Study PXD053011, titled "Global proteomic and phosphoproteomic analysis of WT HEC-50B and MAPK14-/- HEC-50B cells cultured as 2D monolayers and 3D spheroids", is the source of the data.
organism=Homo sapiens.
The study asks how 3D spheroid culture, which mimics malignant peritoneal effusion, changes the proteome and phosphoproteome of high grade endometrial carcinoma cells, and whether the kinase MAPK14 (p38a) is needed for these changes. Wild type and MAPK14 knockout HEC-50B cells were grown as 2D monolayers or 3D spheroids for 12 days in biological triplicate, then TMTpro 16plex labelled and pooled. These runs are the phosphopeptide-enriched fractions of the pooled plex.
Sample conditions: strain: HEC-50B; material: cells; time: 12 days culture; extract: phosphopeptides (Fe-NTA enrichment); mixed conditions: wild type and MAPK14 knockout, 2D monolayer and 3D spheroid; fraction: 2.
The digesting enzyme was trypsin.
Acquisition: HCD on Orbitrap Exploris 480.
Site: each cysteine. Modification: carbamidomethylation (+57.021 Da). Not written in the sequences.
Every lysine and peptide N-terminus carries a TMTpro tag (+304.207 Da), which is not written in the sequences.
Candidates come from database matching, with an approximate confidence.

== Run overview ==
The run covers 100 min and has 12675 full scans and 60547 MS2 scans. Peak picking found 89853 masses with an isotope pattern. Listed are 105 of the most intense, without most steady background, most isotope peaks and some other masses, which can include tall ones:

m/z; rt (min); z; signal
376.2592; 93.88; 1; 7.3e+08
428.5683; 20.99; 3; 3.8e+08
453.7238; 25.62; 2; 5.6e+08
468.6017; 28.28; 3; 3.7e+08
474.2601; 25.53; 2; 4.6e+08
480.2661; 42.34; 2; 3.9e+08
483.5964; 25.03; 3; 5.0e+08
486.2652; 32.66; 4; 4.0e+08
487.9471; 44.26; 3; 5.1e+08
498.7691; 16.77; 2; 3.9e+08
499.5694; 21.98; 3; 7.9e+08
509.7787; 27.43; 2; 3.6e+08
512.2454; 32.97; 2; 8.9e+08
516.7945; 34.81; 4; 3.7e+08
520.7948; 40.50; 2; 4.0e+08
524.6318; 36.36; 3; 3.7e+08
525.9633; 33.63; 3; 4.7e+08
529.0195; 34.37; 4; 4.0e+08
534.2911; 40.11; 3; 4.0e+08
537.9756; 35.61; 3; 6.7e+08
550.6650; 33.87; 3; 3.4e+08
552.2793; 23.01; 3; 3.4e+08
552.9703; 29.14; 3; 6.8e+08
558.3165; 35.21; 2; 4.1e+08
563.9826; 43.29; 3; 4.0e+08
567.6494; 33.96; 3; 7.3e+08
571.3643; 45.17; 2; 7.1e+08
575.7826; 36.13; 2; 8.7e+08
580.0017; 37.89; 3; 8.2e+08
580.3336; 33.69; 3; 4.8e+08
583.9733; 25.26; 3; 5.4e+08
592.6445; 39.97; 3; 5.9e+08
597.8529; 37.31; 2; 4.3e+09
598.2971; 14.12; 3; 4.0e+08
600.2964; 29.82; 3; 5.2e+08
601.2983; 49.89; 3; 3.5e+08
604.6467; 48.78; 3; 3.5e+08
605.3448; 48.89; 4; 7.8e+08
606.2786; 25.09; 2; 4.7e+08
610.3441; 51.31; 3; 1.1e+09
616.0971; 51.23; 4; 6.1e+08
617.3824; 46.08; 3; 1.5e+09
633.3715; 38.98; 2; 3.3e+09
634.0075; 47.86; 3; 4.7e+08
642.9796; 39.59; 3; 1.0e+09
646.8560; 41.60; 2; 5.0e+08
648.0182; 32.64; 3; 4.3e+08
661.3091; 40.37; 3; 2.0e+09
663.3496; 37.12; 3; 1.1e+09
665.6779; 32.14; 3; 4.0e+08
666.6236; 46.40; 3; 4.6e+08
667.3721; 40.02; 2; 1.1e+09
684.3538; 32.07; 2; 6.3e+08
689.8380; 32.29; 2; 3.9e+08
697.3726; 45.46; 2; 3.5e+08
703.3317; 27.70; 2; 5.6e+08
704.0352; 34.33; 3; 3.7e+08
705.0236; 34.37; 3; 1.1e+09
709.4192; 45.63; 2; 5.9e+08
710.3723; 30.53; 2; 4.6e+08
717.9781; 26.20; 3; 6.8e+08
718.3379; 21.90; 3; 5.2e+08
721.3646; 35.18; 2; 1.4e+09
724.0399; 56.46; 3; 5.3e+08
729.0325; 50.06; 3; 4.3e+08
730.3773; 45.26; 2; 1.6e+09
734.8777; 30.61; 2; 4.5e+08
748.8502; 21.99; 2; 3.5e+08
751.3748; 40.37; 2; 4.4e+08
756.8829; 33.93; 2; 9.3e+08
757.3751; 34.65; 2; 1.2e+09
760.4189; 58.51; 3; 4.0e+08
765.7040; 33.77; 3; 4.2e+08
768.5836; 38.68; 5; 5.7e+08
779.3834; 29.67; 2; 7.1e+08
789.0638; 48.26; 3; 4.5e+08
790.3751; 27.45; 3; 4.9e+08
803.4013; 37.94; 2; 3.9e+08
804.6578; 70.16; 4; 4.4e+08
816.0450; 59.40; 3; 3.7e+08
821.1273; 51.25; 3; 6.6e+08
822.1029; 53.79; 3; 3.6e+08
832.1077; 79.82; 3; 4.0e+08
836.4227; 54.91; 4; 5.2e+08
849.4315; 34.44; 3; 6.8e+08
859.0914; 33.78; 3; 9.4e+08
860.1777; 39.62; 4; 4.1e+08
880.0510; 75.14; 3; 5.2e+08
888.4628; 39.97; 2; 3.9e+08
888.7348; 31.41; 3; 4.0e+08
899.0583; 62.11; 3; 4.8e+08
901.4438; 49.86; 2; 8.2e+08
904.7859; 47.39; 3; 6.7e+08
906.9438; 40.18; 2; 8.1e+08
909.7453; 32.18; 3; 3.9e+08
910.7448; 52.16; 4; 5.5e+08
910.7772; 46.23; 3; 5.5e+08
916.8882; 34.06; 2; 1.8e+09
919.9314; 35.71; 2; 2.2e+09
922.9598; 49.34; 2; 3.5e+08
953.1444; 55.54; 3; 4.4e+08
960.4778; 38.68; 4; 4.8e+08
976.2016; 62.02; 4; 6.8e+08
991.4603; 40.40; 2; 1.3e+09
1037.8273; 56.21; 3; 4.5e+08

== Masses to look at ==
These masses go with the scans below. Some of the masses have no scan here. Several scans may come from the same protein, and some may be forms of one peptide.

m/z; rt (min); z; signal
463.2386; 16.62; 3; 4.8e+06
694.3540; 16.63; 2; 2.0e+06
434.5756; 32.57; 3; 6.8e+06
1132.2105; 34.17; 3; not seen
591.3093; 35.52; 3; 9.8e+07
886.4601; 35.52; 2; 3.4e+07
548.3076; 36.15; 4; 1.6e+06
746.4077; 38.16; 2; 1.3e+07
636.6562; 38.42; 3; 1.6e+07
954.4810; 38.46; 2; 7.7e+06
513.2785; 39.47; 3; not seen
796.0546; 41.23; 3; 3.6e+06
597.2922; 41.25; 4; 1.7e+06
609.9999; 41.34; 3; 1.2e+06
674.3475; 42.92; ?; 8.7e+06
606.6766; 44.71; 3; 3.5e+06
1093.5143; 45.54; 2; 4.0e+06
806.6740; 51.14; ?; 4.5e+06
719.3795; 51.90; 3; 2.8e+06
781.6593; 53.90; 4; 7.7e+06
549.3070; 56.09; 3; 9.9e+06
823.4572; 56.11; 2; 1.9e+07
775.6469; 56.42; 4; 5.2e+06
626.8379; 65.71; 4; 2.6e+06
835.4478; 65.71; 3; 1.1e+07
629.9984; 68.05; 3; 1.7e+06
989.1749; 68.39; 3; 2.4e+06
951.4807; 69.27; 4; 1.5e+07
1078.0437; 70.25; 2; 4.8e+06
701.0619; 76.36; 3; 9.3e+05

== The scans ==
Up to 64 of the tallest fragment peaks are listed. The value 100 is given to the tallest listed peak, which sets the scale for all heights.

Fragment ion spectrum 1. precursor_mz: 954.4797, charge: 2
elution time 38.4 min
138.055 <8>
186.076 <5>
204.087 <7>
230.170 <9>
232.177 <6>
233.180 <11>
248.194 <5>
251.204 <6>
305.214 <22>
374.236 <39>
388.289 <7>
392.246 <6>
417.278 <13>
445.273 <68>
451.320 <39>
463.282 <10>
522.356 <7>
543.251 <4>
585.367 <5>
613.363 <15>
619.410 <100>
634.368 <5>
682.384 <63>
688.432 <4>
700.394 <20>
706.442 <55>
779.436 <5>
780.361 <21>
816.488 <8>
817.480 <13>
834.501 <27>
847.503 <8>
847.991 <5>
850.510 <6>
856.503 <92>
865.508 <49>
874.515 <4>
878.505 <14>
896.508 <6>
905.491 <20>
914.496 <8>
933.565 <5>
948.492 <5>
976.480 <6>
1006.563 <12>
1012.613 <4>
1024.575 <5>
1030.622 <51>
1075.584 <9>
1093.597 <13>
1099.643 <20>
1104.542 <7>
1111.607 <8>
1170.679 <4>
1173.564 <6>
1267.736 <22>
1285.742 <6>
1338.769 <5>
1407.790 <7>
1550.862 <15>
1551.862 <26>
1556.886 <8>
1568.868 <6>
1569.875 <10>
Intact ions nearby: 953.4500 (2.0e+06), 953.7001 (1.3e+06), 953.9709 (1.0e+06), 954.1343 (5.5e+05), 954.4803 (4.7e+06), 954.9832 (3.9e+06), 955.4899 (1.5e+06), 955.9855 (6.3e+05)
ID: S(+79.97)APAS(+79.97)PVQSPAK
ID confidence: confident, 99%
From: Beta-adducin (ADD2, P35612)
Peak assignments: 305.214 -> intact tag, 445.273 -> b2-H3PO4, 451.320 -> y1, 522.356 -> y2, 543.251 -> b2, 613.363 -> b4-H3PO4, 619.410 -> y3, 634.368 -> y10-H3PO4(2+), 688.432 -> y4-H2O, 706.442 -> y4, 780.361 -> b5-H3PO4, 816.488 -> y5-H2O, 817.480 -> y5-NH3, 834.501 -> y5, 905.491 -> parent-H3PO4(2+), 933.565 -> y6, 976.480 -> b7-H3PO4, 1012.613 -> y7-H2O, 1030.622 -> y7, 1099.643 -> y8-H3PO4, 1104.542 -> b8-H3PO4, 1170.679 -> y9-H3PO4, 1267.736 -> y10-H3PO4, 1338.769 -> y11-H3PO4

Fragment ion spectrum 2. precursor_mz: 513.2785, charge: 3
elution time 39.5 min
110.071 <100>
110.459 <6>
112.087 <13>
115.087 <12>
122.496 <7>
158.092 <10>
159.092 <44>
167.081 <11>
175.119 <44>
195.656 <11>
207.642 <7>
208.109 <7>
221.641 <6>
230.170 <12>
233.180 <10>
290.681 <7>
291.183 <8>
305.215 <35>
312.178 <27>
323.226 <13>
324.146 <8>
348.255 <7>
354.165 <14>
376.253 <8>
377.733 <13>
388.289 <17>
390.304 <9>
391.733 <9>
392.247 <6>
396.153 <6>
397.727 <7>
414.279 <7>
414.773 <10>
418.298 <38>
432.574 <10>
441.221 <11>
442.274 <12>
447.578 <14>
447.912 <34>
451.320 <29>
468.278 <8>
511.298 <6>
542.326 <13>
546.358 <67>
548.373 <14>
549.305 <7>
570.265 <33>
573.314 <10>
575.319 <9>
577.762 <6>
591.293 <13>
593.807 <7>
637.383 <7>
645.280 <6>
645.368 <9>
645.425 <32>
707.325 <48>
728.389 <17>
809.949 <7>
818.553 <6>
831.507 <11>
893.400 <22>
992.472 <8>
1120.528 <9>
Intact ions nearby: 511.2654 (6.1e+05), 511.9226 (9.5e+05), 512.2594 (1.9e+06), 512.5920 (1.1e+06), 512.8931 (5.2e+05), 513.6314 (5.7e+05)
ID: IQVWHEEHR
ID confidence: confident, 99%
From: Moesin (MSN, P26038)
Peak assignments: 110.071 -> imm(H), 112.087 -> imm(R-NH3), 158.092 -> y1-NH3, 159.092 -> imm(W), 175.119 -> y1, 305.215 -> intact tag, 312.178 -> y2, 324.146 -> int(WH), 354.165 -> y5(2+), 390.304 -> a1, 396.153 -> int(HEE), 418.298 -> b1, 441.221 -> y3, 546.358 -> b2, 549.305 -> b6(2+), 570.265 -> y4, 645.425 -> b3, 707.325 -> y5, 831.507 -> b4, 893.400 -> y6, 992.472 -> y7, 1120.528 -> y8

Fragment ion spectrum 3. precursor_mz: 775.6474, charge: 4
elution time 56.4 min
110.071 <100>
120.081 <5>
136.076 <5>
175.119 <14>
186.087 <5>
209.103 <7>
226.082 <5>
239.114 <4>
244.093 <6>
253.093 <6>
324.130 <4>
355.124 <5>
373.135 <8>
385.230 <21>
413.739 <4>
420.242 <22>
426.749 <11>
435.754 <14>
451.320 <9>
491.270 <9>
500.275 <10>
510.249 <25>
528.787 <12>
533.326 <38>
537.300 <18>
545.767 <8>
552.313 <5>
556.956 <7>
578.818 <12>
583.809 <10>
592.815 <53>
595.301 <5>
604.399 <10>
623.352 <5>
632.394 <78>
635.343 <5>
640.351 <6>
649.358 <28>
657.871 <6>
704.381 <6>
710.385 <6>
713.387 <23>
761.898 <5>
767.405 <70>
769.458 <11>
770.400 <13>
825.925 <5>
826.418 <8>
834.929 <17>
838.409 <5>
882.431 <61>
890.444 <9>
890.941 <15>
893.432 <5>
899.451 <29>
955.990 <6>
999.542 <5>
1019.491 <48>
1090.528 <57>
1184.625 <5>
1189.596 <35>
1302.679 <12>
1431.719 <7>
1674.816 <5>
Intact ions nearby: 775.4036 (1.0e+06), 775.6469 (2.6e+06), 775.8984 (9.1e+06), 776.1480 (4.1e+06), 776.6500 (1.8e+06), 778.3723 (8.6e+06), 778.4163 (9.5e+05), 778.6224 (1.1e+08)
ID: DLVHTEGQLQNEEIVAHDGSATYLR
ID confidence: confident, 99%
From: Intraflagellar transport protein 25 homolog (IFT25, Q9Y547)
Peak assignments: 110.071 -> imm(H), 136.076 -> imm(Y), 175.119 -> y1, 186.087 -> int(GQ), 209.103 -> int(AH), 226.082 -> int(NE-H2O), 239.114 -> int(HT), 244.093 -> int(NE), 253.093 -> int(HD), 324.130 -> int(AHD), 355.124 -> int(NEE-H2O), 373.135 -> int(NEE), 385.230 -> b4(2+), 420.242 -> b1, 426.749 -> b5-H2O(2+), 435.754 -> b5(2+), 491.270 -> b6-H2O(2+), 500.275 -> b6(2+), 510.249 -> y9(2+), 528.787 -> b7(2+), 533.326 -> b2, 545.767 -> y10(2+), 552.313 -> y4, 583.809 -> b8-H2O(2+), 592.815 -> b8(2+), 595.301 -> y11(2+), 604.399 -> a3, 623.352 -> y5, 632.394 -> b3, 640.351 -> b9-H2O(2+), 649.358 -> b9(2+), 704.381 -> b10-H2O(2+), 710.385 -> y6, 713.387 -> b10(2+), 761.898 -> b11-NH3(2+), 767.405 -> y7, 769.458 -> b4, 825.925 -> b12-H2O(2+), 826.418 -> b20(3+), 834.929 -> b12(2+), 882.431 -> y8, 890.444 -> b13-H2O(2+), 890.941 -> b13-NH3(2+), 893.432 -> y16-NH3(2+), 899.451 -> b13(2+), 955.990 -> b14(2+), 999.542 -> b6, 1019.491 -> y9, 1090.528 -> y10, 1184.625 -> b8, 1189.596 -> y11, 1302.679 -> y12, 1431.719 -> y13, 1674.816 -> y15

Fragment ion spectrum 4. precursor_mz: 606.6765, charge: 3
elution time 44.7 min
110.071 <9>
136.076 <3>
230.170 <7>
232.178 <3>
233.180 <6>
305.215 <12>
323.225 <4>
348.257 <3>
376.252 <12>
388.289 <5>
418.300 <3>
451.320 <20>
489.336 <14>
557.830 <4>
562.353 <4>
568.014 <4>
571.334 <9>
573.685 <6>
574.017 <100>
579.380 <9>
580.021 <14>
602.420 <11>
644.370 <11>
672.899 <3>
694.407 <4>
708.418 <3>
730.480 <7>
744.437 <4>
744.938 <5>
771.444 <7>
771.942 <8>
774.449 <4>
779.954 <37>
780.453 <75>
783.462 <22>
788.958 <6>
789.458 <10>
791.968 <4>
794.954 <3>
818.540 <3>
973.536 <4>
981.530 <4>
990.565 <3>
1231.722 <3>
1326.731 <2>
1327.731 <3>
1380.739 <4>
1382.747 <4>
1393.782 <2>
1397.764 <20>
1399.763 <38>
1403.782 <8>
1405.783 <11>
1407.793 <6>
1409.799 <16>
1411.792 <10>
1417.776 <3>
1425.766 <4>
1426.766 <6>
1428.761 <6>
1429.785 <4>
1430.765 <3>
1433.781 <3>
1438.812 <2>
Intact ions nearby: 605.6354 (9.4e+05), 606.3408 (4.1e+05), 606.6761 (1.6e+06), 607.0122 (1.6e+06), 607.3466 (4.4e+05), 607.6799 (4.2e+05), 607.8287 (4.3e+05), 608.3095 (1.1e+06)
ID: ALLQAS(+79.97)RDQK
ID confidence: confident, 99%
From: Moesin (MSN, P26038)
Peak assignments: 305.215 -> intact tag, 348.257 -> a1, 376.252 -> b1, 451.320 -> y1, 489.336 -> b2, 562.353 -> y2-NH3, 571.334 -> b8-H3PO4(2+), 574.017 -> parent-H3PO4(3+), 579.380 -> y2, 602.420 -> b3, 672.899 -> y9-H3PO4(2+), 694.407 -> y3, 730.480 -> b4, 990.565 -> y6-H3PO4

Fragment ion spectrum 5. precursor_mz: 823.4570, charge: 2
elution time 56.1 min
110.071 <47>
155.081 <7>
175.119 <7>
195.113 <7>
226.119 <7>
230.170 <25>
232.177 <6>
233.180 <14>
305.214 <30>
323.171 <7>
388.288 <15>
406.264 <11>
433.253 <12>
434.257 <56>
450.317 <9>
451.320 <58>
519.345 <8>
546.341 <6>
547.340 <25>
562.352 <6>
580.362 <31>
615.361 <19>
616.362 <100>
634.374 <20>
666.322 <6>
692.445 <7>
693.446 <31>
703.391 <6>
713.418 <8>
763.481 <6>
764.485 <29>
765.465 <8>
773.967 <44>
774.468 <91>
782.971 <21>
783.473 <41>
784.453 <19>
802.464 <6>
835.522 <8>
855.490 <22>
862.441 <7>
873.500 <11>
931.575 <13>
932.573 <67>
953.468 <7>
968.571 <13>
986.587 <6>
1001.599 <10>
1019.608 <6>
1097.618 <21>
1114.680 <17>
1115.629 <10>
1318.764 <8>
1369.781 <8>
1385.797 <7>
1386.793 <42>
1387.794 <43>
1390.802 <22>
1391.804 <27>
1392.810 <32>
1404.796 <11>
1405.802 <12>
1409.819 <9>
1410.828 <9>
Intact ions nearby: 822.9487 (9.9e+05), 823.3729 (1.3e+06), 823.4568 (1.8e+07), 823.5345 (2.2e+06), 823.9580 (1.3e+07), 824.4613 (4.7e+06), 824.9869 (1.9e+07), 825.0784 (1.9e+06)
ID: ELS(+79.97)PAALEK
ID confidence: confident, 99%
From: Surfeit locus protein 6 (SURF6, O75683)
Peak assignments: 305.214 -> intact tag, 406.264 -> a1, 434.257 -> b1, 451.320 -> y1, 519.345 -> a2, 547.340 -> b2, 562.352 -> y2-H2O, 580.362 -> y2, 616.362 -> b3-H3PO4, 693.446 -> y3, 713.418 -> b4-H3PO4, 764.485 -> y4, 774.468 -> parent-H3PO4(2+), 784.453 -> b5-H3PO4, 835.522 -> y5, 855.490 -> b6-H3PO4, 932.573 -> y6, 953.468 -> b6, 968.571 -> b7-H3PO4, 1001.599 -> y7-H3PO4, 1097.618 -> b8-H3PO4, 1114.680 -> y8-H3PO4

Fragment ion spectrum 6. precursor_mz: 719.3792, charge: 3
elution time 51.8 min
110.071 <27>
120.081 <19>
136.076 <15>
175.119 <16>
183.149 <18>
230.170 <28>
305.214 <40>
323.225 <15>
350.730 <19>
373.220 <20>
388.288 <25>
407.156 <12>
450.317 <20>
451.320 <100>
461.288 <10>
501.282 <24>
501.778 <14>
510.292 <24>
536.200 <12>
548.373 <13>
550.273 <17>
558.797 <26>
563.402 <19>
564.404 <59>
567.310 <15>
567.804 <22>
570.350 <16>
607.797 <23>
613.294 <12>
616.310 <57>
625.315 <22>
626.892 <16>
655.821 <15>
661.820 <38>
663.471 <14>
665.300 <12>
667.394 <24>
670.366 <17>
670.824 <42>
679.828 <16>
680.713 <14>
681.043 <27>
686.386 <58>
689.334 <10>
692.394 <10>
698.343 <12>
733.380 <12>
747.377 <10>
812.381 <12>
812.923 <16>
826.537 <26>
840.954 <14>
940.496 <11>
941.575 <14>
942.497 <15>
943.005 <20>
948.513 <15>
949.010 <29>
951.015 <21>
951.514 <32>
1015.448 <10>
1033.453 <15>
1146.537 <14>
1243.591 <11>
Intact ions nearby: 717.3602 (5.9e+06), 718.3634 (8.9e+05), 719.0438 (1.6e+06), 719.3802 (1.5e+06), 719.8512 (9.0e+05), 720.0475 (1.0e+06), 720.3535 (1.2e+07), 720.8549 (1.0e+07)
ID: RRT(+79.97)WDDDYVLK selected as M+1
ID confidence: confident, 99%
From: E3 ubiquitin-protein ligase HECTD1 (HECTD1, Q9ULT8)
Peak assignments: 136.076 -> imm(Y), 305.214 -> intact tag, 350.730 -> b3-H3PO4(2+), 451.320 -> y1, 501.282 -> b5-H3PO4(2+), 550.273 -> b5(2+), 558.797 -> b6-H3PO4(2+), 564.404 -> y2, 616.310 -> b7-H3PO4(2+), 663.471 -> y3, 665.300 -> b7(2+), 686.386 -> parent-H3PO4(3+), 747.377 -> b9-H3PO4(2+), 826.537 -> y4

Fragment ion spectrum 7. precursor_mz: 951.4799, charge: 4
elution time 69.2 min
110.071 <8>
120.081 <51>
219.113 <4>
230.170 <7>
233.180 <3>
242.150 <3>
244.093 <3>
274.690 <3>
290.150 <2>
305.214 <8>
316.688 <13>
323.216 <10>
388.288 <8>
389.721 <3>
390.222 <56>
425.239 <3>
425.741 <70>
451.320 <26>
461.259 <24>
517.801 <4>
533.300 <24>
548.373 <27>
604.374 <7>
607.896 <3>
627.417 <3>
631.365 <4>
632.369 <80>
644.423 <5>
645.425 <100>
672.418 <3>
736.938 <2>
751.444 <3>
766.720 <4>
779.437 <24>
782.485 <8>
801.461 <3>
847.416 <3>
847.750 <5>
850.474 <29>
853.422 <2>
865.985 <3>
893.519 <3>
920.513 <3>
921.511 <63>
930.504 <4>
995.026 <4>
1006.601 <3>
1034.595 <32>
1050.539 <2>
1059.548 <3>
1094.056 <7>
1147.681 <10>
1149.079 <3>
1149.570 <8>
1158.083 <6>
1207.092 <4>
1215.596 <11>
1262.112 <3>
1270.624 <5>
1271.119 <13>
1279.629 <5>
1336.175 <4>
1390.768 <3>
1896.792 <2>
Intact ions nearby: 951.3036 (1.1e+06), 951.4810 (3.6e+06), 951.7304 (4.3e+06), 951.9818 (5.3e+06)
ID: GGNVFAALIQDQS(+79.97)EEEEEEEKHPPK
ID confidence: confident, 99%
From: ATP-binding cassette sub-family F member 1 (ABCF1, Q8NE71)
Peak assignments: 110.071 -> imm(H), 120.081 -> imm(F), 219.113 -> int(FA), 242.150 -> int(IQ), 244.093 -> int(QD), 274.690 -> y2(2+), 290.150 -> int(FAA), 305.214 -> intact tag, 323.216 -> y3(2+), 451.320 -> y1, 533.300 -> b3, 548.373 -> y2, 604.374 -> a4, 607.896 -> y5(2+), 627.417 -> y3-H2O, 632.369 -> b4, 645.425 -> y3, 672.418 -> y6(2+), 736.938 -> y7(2+), 751.444 -> a5, 779.437 -> b5, 782.485 -> y4, 801.461 -> y8(2+), 850.474 -> b6, 865.985 -> y9(2+), 893.519 -> a7, 921.511 -> b7, 930.504 -> y10(2+), 995.026 -> y11(2+), 1006.601 -> a8, 1034.595 -> b8, 1050.539 -> y12-H2O(2+), 1059.548 -> y12(2+), 1094.056 -> y13-H3PO4(2+), 1147.681 -> b9, 1158.083 -> y14-H3PO4(2+), 1215.596 -> y15-H3PO4(2+), 1279.629 -> y16-H3PO4(2+), 1336.175 -> y17-H3PO4(2+), 1390.768 -> b11

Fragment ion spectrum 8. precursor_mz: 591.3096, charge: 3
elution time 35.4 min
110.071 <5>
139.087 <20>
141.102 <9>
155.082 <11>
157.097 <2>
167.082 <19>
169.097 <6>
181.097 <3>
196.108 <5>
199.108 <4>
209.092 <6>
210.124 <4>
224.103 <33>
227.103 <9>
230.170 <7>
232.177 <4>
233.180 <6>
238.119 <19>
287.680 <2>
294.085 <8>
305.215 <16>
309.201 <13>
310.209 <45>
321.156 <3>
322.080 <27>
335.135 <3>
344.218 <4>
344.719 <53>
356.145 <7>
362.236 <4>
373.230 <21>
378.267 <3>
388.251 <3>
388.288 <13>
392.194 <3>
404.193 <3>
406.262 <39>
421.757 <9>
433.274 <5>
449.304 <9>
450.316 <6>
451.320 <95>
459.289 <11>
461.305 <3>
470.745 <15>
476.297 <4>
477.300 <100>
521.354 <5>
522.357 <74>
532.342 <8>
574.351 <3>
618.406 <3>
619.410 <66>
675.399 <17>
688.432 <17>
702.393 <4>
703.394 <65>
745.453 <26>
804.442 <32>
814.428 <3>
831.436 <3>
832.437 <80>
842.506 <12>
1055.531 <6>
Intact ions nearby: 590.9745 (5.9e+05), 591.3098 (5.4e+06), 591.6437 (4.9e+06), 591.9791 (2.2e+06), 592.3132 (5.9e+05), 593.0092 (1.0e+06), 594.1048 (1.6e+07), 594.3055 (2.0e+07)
ID: TAPEEPGS(+79.97)PAK
ID confidence: confident, 99%
From: Beta-adducin (ADD2, P35612)
Peak assignments: 141.102 -> int(AP-CO), 155.082 -> int(PG), 169.097 -> int(AP), 199.108 -> int(PE-CO), 209.092 -> int(PE-H2O), 227.103 -> int(PE), 305.215 -> intact tag, 310.209 -> y3(2+), 322.080 -> int(PGS(+79.97)), 344.719 -> y4-H3PO4(2+), 356.145 -> int(PEE), 373.230 -> y5-H3PO4(2+), 378.267 -> a1, 406.262 -> b1, 421.757 -> y6-H3PO4(2+), 449.304 -> a2, 451.320 -> y1, 459.289 -> b2-H2O, 470.745 -> y6(2+), 477.300 -> b2, 522.357 -> y2, 574.351 -> b3, 619.410 -> y3, 675.399 -> a4, 688.432 -> y4-H3PO4, 703.394 -> b4, 745.453 -> y5-H3PO4, 804.442 -> a5, 814.428 -> b5-H2O, 832.437 -> b5, 842.506 -> y6-H3PO4, 1055.531 -> b8-H3PO4

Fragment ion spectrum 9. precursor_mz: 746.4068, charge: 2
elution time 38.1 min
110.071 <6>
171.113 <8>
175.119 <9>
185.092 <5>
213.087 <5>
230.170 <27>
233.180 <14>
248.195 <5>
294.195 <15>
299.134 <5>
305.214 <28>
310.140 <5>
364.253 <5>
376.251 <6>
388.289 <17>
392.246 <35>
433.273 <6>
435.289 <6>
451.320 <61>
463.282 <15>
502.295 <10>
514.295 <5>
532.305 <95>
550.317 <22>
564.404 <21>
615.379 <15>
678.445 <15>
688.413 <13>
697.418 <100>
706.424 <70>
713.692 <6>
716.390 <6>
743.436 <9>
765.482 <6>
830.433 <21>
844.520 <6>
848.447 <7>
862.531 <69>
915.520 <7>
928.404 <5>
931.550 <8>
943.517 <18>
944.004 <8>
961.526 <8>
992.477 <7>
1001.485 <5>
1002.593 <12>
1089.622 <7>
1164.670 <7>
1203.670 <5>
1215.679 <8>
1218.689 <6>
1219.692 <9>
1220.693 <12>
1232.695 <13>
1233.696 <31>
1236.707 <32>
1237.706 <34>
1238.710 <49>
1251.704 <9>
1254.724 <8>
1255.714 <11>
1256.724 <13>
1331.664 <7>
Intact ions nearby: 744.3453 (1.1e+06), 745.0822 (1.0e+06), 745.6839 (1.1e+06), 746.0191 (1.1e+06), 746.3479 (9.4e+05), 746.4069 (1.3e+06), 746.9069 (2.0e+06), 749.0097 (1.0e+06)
ID: SAS(+79.97)PSNIK
ID confidence: confident, 98%
From: SNF-related serine/threonine-protein kinase (SNRK, Q9NRH2)
Peak assignments: 185.092 -> int(PS), 299.134 -> int(PSN), 305.214 -> intact tag, 364.253 -> a1, 392.246 -> b1, 435.289 -> a2, 451.320 -> y1, 463.282 -> b2, 532.305 -> b3-H3PO4, 564.404 -> y2, 678.445 -> y3, 697.418 -> parent-H3PO4(2+), 716.390 -> b5-H3PO4, 765.482 -> y4, 830.433 -> b6-H3PO4, 844.520 -> y5-H2O, 862.531 -> y5, 928.404 -> b6, 931.550 -> y6-H3PO4, 943.517 -> b7-H3PO4, 1002.593 -> y7-H3PO4

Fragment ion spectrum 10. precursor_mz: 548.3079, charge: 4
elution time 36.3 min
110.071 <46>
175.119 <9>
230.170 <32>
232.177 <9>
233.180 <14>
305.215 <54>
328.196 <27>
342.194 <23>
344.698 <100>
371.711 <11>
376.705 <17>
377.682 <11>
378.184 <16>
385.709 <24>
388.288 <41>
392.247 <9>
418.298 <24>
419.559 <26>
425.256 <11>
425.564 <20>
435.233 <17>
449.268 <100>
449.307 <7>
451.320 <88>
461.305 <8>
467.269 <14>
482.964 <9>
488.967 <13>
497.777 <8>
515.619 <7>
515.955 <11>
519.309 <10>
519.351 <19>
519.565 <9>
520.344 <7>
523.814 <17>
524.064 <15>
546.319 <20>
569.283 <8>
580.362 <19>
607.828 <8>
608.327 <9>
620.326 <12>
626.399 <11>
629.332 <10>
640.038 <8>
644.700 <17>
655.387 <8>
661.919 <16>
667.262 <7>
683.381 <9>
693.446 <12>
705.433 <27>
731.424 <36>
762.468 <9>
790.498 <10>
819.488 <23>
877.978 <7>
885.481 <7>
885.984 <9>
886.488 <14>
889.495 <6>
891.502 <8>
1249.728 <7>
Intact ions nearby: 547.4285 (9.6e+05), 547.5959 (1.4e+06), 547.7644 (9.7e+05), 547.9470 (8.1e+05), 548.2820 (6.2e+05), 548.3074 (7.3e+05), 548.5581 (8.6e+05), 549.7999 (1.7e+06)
ID: SGPHSAKGS(+79.97)LEK
ID confidence: confident, 99%
From: Cystathionine beta-synthase (CBS, P35520)
Peak assignments: 110.071 -> imm(H), 305.215 -> intact tag, 342.194 -> b4(2+), 376.705 -> b5-H2O(2+), 385.709 -> b5(2+), 392.247 -> b1, 425.256 -> b7(3+), 449.268 -> b2, 451.320 -> y1, 523.814 -> parent-H3PO4(4+), 524.064 -> parent-H3PO4(4+) isotope, 546.319 -> b3, 580.362 -> y2, 626.399 -> y6-H3PO4(2+), 655.387 -> a4, 661.919 -> y7-H3PO4(2+), 683.381 -> b4, 693.446 -> y3, 705.433 -> y8-H3PO4(2+), 762.468 -> y4-H3PO4, 819.488 -> y5-H3PO4

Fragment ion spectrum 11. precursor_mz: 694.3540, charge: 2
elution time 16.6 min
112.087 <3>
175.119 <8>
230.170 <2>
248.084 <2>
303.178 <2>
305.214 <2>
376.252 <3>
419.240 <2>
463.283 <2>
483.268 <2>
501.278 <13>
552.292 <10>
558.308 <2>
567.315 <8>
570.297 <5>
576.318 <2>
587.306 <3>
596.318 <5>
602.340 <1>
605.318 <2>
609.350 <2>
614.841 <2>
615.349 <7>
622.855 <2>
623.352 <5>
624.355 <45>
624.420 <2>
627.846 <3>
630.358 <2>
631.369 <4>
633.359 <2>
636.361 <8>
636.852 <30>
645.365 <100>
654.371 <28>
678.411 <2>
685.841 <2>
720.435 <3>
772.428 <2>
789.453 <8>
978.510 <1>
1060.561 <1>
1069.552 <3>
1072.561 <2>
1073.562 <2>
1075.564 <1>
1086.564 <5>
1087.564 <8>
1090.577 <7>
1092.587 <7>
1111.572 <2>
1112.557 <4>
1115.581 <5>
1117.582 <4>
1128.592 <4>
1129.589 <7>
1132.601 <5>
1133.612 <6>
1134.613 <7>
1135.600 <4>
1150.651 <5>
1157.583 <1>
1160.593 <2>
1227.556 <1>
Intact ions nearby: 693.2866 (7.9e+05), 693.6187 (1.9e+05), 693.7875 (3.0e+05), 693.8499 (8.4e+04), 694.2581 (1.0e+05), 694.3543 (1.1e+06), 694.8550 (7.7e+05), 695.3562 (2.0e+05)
ID: ASTRS(+79.97)PTQR
ID confidence: confident, 99%
From: Pleckstrin homology domain-containing family M member 2 (PLEKHM2, Q8IWE5)
Peak assignments: 112.087 -> imm(R-NH3), 175.119 -> y1, 303.178 -> y2, 305.214 -> intact tag, 376.252 -> b1, 463.283 -> b2, 483.268 -> y4-H2O, 501.278 -> y4, 558.308 -> b8-H3PO4(2+), 570.297 -> y5-H3PO4, 645.365 -> parent-H3PO4(2+), 685.841 -> parent-NH3(2+), 720.435 -> b4, 789.453 -> b5-H3PO4

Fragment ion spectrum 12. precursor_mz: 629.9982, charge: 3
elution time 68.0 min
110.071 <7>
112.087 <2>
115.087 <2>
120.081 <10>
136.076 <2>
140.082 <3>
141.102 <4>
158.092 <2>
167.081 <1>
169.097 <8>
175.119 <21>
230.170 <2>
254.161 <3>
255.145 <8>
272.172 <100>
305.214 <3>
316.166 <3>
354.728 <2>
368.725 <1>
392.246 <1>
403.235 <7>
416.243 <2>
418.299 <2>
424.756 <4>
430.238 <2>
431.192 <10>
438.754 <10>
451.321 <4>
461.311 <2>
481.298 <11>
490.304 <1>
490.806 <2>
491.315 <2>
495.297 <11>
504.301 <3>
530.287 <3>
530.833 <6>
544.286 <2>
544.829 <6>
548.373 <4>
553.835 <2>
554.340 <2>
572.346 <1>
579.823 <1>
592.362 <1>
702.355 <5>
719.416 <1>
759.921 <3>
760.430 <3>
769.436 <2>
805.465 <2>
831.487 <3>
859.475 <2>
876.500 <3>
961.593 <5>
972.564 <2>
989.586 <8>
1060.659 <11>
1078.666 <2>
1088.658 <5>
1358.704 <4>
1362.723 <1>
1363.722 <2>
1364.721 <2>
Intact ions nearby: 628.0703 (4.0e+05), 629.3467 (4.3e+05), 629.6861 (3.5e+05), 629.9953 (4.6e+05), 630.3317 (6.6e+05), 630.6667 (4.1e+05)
ID: RQFS(+79.97)ALVPAFDPR
ID confidence: confident, 99%
From: E3 ubiquitin-protein ligase HECTD1 (HECTD1, Q9ULT8)
Peak assignments: 112.087 -> imm(R-NH3), 120.081 -> imm(F), 141.102 -> int(PA-CO), 158.092 -> y1-NH3, 169.097 -> int(PA), 175.119 -> y1, 254.161 -> y2-H2O, 255.145 -> y2-NH3, 272.172 -> y2, 305.214 -> intact tag, 316.166 -> int(PAF), 368.725 -> b3(2+), 403.235 -> b4-H3PO4(2+), 431.192 -> int(PAFD), 438.754 -> b5-H3PO4(2+), 461.311 -> b1, 495.297 -> b6-H3PO4(2+), 544.286 -> b6(2+), 544.829 -> b7-H3PO4(2+), 572.346 -> b2-NH3, 702.355 -> y6, 719.416 -> b3-NH3, 759.921 -> b11-H3PO4(2+), 805.465 -> b4-H3PO4, 876.500 -> b5-H3PO4, 989.586 -> b6-H3PO4, 1088.658 -> b7-H3PO4

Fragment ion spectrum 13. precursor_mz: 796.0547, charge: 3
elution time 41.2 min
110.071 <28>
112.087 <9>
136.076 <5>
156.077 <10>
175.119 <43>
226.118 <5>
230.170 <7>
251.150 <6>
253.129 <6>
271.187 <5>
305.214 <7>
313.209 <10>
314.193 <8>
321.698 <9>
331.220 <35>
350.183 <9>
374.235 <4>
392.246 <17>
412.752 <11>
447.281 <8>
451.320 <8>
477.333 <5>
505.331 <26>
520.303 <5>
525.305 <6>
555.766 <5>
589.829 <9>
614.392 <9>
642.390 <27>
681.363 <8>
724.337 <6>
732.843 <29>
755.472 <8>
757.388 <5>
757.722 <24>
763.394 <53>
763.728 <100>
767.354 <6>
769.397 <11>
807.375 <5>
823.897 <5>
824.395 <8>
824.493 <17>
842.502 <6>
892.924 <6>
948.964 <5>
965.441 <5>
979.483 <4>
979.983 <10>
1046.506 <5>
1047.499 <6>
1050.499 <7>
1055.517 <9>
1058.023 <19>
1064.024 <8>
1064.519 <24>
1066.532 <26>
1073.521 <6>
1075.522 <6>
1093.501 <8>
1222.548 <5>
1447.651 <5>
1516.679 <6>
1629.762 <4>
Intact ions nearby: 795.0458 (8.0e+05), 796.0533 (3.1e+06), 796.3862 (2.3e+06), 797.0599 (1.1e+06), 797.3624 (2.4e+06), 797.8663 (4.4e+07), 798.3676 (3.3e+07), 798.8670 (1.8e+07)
ID: SLHLS(+79.97)PQEQSASYQDRR
ID confidence: confident, 99%
From: Kinetochore-associated protein DSN1 homolog (DSN1, Q9H410)
Peak assignments: 110.071 -> imm(H), 112.087 -> imm(R-NH3), 136.076 -> imm(Y), 175.119 -> y1, 226.118 -> int(PQ), 251.150 -> int(LH), 305.214 -> intact tag, 313.209 -> y2-H2O, 314.193 -> y2-NH3, 321.698 -> b3(2+), 331.220 -> y2, 392.246 -> b1, 412.752 -> b5-H3PO4(2+), 477.333 -> a2, 505.331 -> b2, 525.305 -> b7-H3PO4(2+), 555.766 -> y9(2+), 589.829 -> b8-H3PO4(2+), 614.392 -> a3, 642.390 -> b3, 724.337 -> y12-NH3(2+), 732.843 -> y12(2+), 755.472 -> b4, 763.394 -> parent-H3PO4(3+), 763.728 -> parent-H3PO4(3+) isotope, 767.354 -> y13-H3PO4(2+), 807.375 -> y6-NH3, 823.897 -> y14-H3PO4(2+), 824.395 -> y6, 824.493 -> b5-H3PO4, 948.964 -> y16-H3PO4(2+), 965.441 -> y8-NH3, 979.483 -> b15-H3PO4(2+), 979.983 -> b15-H3PO4(2+) isotope, 1093.501 -> y9-NH3, 1222.548 -> y10-NH3, 1447.651 -> y12-NH3

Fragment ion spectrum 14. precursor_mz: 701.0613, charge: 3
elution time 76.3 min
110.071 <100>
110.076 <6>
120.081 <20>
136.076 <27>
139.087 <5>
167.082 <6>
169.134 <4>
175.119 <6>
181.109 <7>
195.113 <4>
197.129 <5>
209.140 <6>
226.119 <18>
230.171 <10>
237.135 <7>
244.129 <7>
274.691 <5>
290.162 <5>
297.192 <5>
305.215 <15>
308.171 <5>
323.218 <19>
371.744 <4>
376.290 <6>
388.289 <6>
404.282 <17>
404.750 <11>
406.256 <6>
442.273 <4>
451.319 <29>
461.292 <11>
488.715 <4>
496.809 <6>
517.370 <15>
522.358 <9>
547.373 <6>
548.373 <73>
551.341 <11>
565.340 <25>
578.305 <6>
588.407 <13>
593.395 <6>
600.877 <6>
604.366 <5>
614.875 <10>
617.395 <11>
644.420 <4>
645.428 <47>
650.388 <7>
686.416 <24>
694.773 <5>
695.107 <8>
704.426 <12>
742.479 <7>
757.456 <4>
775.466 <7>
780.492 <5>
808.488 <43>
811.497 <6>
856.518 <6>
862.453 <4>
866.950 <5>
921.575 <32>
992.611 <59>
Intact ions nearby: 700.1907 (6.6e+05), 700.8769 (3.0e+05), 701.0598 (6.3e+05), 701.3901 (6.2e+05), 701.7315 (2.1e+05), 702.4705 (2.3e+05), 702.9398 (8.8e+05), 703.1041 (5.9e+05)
ID: VIQYLAHVASS(+79.97)PK
ID confidence: probable, 90%
Close rivals: VIQYLAHVAS(+79.97)SPK [unlikely, 5%]
The peaks do not settle the modification site.
From: Myosin-14 (MYH14, Q7Z406)
Peak assignments for the first candidate: 110.071 -> imm(H), 136.076 -> imm(Y), 209.140 -> int(HV-CO), 237.135 -> int(HV), 274.691 -> y2(2+), 305.215 -> intact tag, 308.171 -> int(AHV), 376.290 -> a1, 404.282 -> b1, 451.319 -> y1, 517.370 -> b2, 548.373 -> y2, 565.340 -> b7(2+), 614.875 -> b8(2+), 617.395 -> y3-H3PO4, 645.428 -> b3, 650.388 -> b9(2+), 704.426 -> y4-H3PO4, 775.466 -> y5-H3PO4, 780.492 -> a4, 808.488 -> b4, 921.575 -> b5, 992.611 -> b6

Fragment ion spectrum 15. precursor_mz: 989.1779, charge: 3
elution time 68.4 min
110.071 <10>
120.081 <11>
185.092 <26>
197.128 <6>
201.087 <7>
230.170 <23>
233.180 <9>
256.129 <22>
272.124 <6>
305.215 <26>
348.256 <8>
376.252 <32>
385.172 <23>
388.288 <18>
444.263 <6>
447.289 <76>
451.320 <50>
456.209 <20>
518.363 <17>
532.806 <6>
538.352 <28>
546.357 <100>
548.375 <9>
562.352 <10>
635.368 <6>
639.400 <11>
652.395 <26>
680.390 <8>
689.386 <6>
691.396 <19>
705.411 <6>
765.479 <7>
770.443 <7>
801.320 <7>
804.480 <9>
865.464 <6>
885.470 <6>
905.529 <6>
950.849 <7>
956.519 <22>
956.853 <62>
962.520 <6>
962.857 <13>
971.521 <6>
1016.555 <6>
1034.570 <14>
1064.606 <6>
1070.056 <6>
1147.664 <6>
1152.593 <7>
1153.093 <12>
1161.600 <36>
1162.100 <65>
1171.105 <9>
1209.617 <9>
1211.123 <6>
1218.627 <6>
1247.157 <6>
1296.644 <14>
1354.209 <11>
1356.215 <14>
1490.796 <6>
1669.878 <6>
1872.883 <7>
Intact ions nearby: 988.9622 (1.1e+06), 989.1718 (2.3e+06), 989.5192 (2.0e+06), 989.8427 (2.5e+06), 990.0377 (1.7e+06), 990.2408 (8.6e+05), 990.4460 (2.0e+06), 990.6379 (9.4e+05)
ID: AAVPS(+79.97)GASTGIYEALELRDNDK
ID confidence: possible, 50%
Close rivals: AAVPSGAS(+79.97)TGIYEALELRDNDK [unlikely, 25%]; AAVPSGAST(+79.97)GIYEALELRDNDK [unlikely, 10%]
The peaks do not settle the modification site.
From: Alpha-enolase (ENO1, P06733)
Peak assignments for the first candidate: 305.215 -> intact tag, 348.256 -> a1, 376.252 -> b1, 447.289 -> b2, 451.320 -> y1, 518.363 -> a3, 532.806 -> y6(2+), 546.357 -> b3, 680.390 -> y3, 689.386 -> y9(2+), 956.519 -> parent-H3PO4(3+), 956.853 -> parent-H3PO4(3+) isotope, 1064.606 -> y6, 1070.056 -> y17-NH3(2+), 1161.600 -> y19-H3PO4(2+), 1162.100 -> y19-H3PO4(2+) isotope, 1211.123 -> y20-H3PO4(2+), 1296.644 -> b11, 1669.878 -> y11

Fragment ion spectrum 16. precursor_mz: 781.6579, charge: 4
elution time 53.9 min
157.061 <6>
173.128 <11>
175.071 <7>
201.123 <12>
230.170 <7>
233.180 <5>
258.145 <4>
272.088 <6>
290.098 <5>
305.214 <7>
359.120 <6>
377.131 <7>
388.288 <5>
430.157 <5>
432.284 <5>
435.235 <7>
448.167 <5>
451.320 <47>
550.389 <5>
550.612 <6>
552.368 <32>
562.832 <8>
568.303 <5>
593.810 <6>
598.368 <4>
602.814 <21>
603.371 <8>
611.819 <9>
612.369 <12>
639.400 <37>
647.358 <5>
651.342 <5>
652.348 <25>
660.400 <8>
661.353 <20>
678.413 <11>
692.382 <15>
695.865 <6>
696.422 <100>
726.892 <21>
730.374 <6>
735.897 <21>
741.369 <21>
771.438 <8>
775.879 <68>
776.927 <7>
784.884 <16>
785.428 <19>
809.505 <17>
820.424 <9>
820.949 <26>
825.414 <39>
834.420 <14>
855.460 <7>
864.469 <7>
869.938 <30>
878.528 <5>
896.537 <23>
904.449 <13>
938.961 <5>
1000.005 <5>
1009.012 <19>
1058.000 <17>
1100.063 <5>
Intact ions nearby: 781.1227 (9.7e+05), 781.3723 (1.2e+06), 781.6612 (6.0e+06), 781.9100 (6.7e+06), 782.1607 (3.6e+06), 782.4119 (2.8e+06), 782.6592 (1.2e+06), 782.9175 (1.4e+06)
ID: KGS(+79.97)SSSVCSVASSSDISLGSTK
ID confidence: probable, 85%
Close rivals: KGSS(+79.97)SSVCSVASSSDISLGSTK [unlikely, 10%]; KGSSS(+79.97)SVCSVASSSDISLGSTK [unlikely, 5%]
The peaks do not settle the modification site.
From: E3 ubiquitin-protein ligase HECTD1 (HECTD1, Q9ULT8)
Peak assignments for the first candidate: 157.061 -> int(SS-H2O), 173.128 -> int(IS-CO), 175.071 -> int(SS), 201.123 -> int(IS), 258.145 -> int(SVA), 272.088 -> int(SSD-H2O), 290.098 -> int(SSD), 305.214 -> intact tag, 377.131 -> int(SSSD), 432.284 -> b3-H3PO4(2+), 451.320 -> y1, 552.368 -> y2, 562.832 -> y8(2+), 568.303 -> b5(2+), 602.814 -> b6-H2O(2+), 611.819 -> b6(2+), 612.369 -> b7-H3PO4(2+), 639.400 -> y3, 652.348 -> b7-H2O(2+), 661.353 -> b7(2+), 678.413 -> y4-H2O, 692.382 -> b8-H3PO4(2+), 696.422 -> y4, 735.897 -> b9-H3PO4(2+), 741.369 -> b8(2+), 775.879 -> b9-H2O(2+), 784.884 -> b9(2+), 785.428 -> b10-H3PO4(2+), 809.505 -> y5, 820.949 -> b11-H3PO4(2+), 825.414 -> b10-H2O(2+), 834.420 -> b10(2+), 864.469 -> b12-H3PO4(2+), 869.938 -> b11(2+), 878.528 -> y6-H2O, 896.537 -> y6, 904.449 -> b12-H2O(2+), 1009.012 -> b15-H3PO4(2+), 1058.000 -> b15(2+)

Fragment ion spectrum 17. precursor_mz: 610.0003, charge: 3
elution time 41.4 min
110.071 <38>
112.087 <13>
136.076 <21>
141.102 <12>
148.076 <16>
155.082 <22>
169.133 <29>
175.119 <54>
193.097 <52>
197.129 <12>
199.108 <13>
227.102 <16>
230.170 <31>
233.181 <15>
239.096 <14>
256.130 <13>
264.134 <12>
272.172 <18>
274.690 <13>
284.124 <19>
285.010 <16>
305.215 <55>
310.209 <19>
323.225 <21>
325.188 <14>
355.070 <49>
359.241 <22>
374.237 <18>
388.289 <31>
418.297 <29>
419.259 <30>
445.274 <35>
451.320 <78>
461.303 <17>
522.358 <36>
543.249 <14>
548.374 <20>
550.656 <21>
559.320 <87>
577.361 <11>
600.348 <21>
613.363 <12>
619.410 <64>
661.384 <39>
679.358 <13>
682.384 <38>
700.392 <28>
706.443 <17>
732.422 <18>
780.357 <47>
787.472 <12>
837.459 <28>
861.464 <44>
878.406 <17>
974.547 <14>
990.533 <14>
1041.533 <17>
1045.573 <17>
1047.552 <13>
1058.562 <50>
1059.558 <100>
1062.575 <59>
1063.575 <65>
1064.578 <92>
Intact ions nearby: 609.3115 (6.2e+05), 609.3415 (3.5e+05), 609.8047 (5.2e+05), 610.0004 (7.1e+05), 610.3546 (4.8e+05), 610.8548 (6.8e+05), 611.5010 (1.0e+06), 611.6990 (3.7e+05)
Against scan 1, this peptide measures about 79.97 Da lighter. Shared peaks include scan 1's b2, y1, y2, y3 and y4.
ID: S(+79.97)APASPVQSPAK
ID confidence: confident, 99%
From: Beta-adducin (ADD2, P35612)
Peak assignments: 256.130 -> int(PAS), 305.215 -> intact tag, 310.209 -> y3(2+), 325.188 -> int(PVQ), 445.274 -> b2-H3PO4, 451.320 -> y1, 522.358 -> y2, 543.249 -> b2, 613.363 -> b4-H3PO4, 619.410 -> y3, 700.392 -> b5-H3PO4, 706.443 -> y4, 780.357 -> b5-H2O
Probable second peptide in the scan: LQDAEIAR, charge 2, m/z 610.35; its peaks: 175.119 -> y1, 359.241 -> y3, 559.320 -> y5, 661.384 -> b3, 732.422 -> b4, 861.464 -> b5, 974.547 -> b6

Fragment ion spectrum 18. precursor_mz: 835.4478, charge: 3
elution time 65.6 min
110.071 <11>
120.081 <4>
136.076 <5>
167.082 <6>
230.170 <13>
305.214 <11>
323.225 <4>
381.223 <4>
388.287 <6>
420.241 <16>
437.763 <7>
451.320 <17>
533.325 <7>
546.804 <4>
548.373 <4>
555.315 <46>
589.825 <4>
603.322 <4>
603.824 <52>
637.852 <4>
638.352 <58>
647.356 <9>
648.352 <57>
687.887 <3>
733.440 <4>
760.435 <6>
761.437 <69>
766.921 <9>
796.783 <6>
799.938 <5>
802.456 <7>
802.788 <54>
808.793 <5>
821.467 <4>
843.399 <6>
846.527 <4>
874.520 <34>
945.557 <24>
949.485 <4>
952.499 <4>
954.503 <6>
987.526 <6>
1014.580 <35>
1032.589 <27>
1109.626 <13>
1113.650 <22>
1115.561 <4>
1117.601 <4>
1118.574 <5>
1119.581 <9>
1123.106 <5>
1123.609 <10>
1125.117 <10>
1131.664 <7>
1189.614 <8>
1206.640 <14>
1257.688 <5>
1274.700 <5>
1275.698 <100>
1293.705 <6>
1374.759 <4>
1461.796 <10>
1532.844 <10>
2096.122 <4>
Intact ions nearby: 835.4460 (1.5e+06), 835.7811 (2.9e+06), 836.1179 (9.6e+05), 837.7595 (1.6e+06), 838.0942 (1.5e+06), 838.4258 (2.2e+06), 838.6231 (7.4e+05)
ID: DLDLLASVPS(+79.97)PSSSGSRK
ID confidence: confident, 99%
From: Stromal membrane-associated protein 2 (SMAP2, Q8WU79)
Peak assignments: 305.214 -> intact tag, 420.241 -> b1, 451.320 -> y1, 533.325 -> b2, 546.804 -> y8-NH3(2+), 555.315 -> y8(2+), 589.825 -> y9-H3PO4(2+), 638.352 -> y10-H3PO4(2+), 648.352 -> b3, 687.887 -> y11-H3PO4(2+), 733.440 -> a4, 761.437 -> b4, 766.921 -> y13-H3PO4(2+), 802.788 -> parent-H3PO4(3+), 846.527 -> a5, 874.520 -> b5, 945.557 -> b6, 1014.580 -> b7-H2O, 1032.589 -> b7, 1109.626 -> y8, 1113.650 -> b8-H2O, 1131.664 -> b8, 1275.698 -> y10-H3PO4, 1374.759 -> y11-H3PO4, 1461.796 -> y12-H3PO4, 1532.844 -> y13-H3PO4

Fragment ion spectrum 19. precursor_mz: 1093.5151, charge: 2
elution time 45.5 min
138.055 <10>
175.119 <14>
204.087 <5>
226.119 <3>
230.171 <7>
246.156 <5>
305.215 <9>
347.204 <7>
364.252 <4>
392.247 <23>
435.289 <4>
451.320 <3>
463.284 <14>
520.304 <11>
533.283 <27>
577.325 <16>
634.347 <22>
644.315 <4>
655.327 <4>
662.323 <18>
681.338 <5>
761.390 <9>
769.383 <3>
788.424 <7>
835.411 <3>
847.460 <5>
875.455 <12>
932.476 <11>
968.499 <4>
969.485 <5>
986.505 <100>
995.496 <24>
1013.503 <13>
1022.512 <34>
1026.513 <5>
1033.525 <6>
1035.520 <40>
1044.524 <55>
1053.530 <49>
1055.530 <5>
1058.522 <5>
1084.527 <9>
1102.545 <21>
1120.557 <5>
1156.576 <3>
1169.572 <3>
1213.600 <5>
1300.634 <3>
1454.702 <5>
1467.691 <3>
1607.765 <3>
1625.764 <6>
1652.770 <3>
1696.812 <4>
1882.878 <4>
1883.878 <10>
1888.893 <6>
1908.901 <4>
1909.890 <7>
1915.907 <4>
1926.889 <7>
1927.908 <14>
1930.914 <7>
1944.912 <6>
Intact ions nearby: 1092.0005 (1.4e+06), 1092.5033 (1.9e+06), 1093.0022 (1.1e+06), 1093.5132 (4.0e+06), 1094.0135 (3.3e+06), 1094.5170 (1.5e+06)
ID: SAGGGPGSGTS(+79.97)PQVEWTAR
ID confidence: confident, 99%
From: Myosin-14 (MYH14, Q7Z406)
Peak assignments: 175.119 -> y1, 226.119 -> int(PQ), 246.156 -> y2, 305.215 -> intact tag, 347.204 -> y3, 364.252 -> a1, 392.247 -> b1, 435.289 -> a2, 463.284 -> b2, 520.304 -> b3, 533.283 -> y4, 577.325 -> b4, 634.347 -> b5, 644.315 -> y5-H2O, 662.323 -> y5, 761.390 -> y6, 788.424 -> b7, 847.460 -> a8, 875.455 -> b8, 932.476 -> b9, 968.499 -> y8-H2O, 969.485 -> y8-NH3, 986.505 -> y8, 1033.525 -> b10, 1044.524 -> parent-H3PO4(2+), 1055.530 -> y9-H3PO4, 1102.545 -> b11-H3PO4, 1156.576 -> y10-H3PO4, 1213.600 -> y11-H3PO4, 1300.634 -> y12-H3PO4, 1454.702 -> y14-H3PO4, 1625.764 -> y17-H3PO4, 1696.812 -> y18-H3PO4

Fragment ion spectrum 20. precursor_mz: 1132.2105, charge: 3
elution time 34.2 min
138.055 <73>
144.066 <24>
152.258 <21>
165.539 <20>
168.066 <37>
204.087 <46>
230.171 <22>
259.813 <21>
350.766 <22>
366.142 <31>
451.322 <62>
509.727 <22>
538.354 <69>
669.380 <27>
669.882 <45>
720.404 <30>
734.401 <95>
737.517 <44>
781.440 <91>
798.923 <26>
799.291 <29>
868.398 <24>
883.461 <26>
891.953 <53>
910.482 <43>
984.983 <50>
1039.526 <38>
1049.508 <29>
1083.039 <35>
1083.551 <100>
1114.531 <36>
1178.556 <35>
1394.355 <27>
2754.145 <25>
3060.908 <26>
ID: KAEQGSEEEGEGEEEEEEGGESK
ID confidence: confident, 99%
From: ATP-binding cassette sub-family F member 1 (ABCF1, Q8NE71)
Peak assignments: 451.322 -> y1, 538.354 -> y2, 669.882 -> b7(2+), 734.401 -> b8(2+), 737.517 -> b1, 781.440 -> y5, 798.923 -> b9(2+), 891.953 -> b11(2+), 910.482 -> y6, 984.983 -> b13(2+), 1039.526 -> y7, 1049.508 -> b14(2+), 1178.556 -> b16(2+)

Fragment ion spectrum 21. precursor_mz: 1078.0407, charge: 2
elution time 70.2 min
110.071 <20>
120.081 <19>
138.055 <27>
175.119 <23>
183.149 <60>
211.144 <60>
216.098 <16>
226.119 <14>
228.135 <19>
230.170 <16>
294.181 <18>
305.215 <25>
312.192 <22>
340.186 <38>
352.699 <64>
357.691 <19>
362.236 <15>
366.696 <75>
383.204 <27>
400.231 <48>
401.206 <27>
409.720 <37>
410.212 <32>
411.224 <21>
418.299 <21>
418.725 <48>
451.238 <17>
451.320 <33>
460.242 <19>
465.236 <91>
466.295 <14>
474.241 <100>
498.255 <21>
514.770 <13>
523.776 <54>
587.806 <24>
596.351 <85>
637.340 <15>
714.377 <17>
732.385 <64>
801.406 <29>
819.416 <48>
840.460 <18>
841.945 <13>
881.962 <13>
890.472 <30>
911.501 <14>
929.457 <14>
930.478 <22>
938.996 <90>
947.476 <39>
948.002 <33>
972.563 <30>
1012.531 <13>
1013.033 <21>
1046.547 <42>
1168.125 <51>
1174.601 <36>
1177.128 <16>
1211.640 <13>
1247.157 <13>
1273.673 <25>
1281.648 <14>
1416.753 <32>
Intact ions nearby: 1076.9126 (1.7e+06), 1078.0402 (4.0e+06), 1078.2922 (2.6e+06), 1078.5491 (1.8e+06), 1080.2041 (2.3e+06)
ID: not identified

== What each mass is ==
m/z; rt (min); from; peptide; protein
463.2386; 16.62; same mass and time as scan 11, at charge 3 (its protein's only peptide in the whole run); ASTRS(+79.97)PTQR; PLEKHM2 (rests on one peptide)
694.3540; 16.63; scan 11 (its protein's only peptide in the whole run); ASTRS(+79.97)PTQR; PLEKHM2 (rests on one peptide)
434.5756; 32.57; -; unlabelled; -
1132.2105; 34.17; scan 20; KAEQGSEEEGEGEEEEEEGGESK; ABCF1
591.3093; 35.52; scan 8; TAPEEPGS(+79.97)PAK; ADD2
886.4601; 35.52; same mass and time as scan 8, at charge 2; TAPEEPGS(+79.97)PAK; ADD2
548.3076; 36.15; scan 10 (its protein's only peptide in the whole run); SGPHSAKGS(+79.97)LEK; CBS (rests on one peptide)
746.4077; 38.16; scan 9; SAS(+79.97)PSNIK; SNRK
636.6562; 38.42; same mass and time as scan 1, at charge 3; S(+79.97)APAS(+79.97)PVQSPAK; ADD2
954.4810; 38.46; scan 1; S(+79.97)APAS(+79.97)PVQSPAK; ADD2
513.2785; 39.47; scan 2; IQVWHEEHR; MSN
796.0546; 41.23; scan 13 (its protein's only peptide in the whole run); SLHLS(+79.97)PQEQSASYQDRR; DSN1 (rests on one peptide)
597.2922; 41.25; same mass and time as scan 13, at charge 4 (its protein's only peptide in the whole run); SLHLS(+79.97)PQEQSASYQDRR; DSN1 (rests on one peptide)
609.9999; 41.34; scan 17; S(+79.97)APASPVQSPAK; ADD2
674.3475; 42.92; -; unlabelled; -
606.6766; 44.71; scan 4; ALLQAS(+79.97)RDQK; MSN
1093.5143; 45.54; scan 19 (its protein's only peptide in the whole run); SAGGGPGSGTS(+79.97)PQVEWTAR; MYH14 (rests on one peptide)
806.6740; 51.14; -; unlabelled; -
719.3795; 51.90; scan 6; RRT(+79.97)WDDDYVLK selected as M+1; HECTD1
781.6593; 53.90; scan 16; KGS(+79.97)SSSVCSVASSSDISLGSTK (site uncertain); HECTD1
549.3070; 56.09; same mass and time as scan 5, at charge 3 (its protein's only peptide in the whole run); ELS(+79.97)PAALEK; SURF6 (rests on one peptide)
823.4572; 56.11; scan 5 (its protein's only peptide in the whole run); ELS(+79.97)PAALEK; SURF6 (rests on one peptide)
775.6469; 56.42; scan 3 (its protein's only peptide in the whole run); DLVHTEGQLQNEEIVAHDGSATYLR; IFT25 (rests on one peptide)
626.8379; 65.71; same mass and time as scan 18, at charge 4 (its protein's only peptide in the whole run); DLDLLASVPS(+79.97)PSSSGSRK; SMAP2 (rests on one peptide)
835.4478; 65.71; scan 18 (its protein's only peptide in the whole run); DLDLLASVPS(+79.97)PSSSGSRK; SMAP2 (rests on one peptide)
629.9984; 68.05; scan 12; RQFS(+79.97)ALVPAFDPR; HECTD1
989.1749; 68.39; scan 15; AAVPS(+79.97)GASTGIYEALELRDNDK (site uncertain); ENO1
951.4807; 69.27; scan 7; GGNVFAALIQDQS(+79.97)EEEEEEEKHPPK; ABCF1
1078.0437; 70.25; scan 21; unlabelled; -
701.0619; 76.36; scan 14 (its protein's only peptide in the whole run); VIQYLAHVASS(+79.97)PK (site uncertain); MYH14 (rests on one peptide)

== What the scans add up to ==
- Scans 1, 8 and 17: 2 peptides of Beta-adducin (ADD2, P35612). These scans cover residues 585-607 of its 726 residues.
- Scans 2 and 4: 2 peptides of Moesin (MSN, P26038). These scans cover residues 172-180 and 402-411 of its 577 residues.
- Scans 6, 12 and 16: 3 peptides of E3 ubiquitin-protein ligase HECTD1 (HECTD1, Q9ULT8). These scans cover residues 1382-1403 and 1758-1781 of its 2610 residues.
- Scans 7 and 20: 2 peptides of ATP-binding cassette sub-family F member 1 (ABCF1, Q8NE71). These scans cover residues 128-152 and 223-245 of its 845 residues.
- Scans 14 and 19: 2 peptides of Myosin-14 (MYH14, Q7Z406). These scans cover residues 35-53 and 211-223 of its 1995 residues.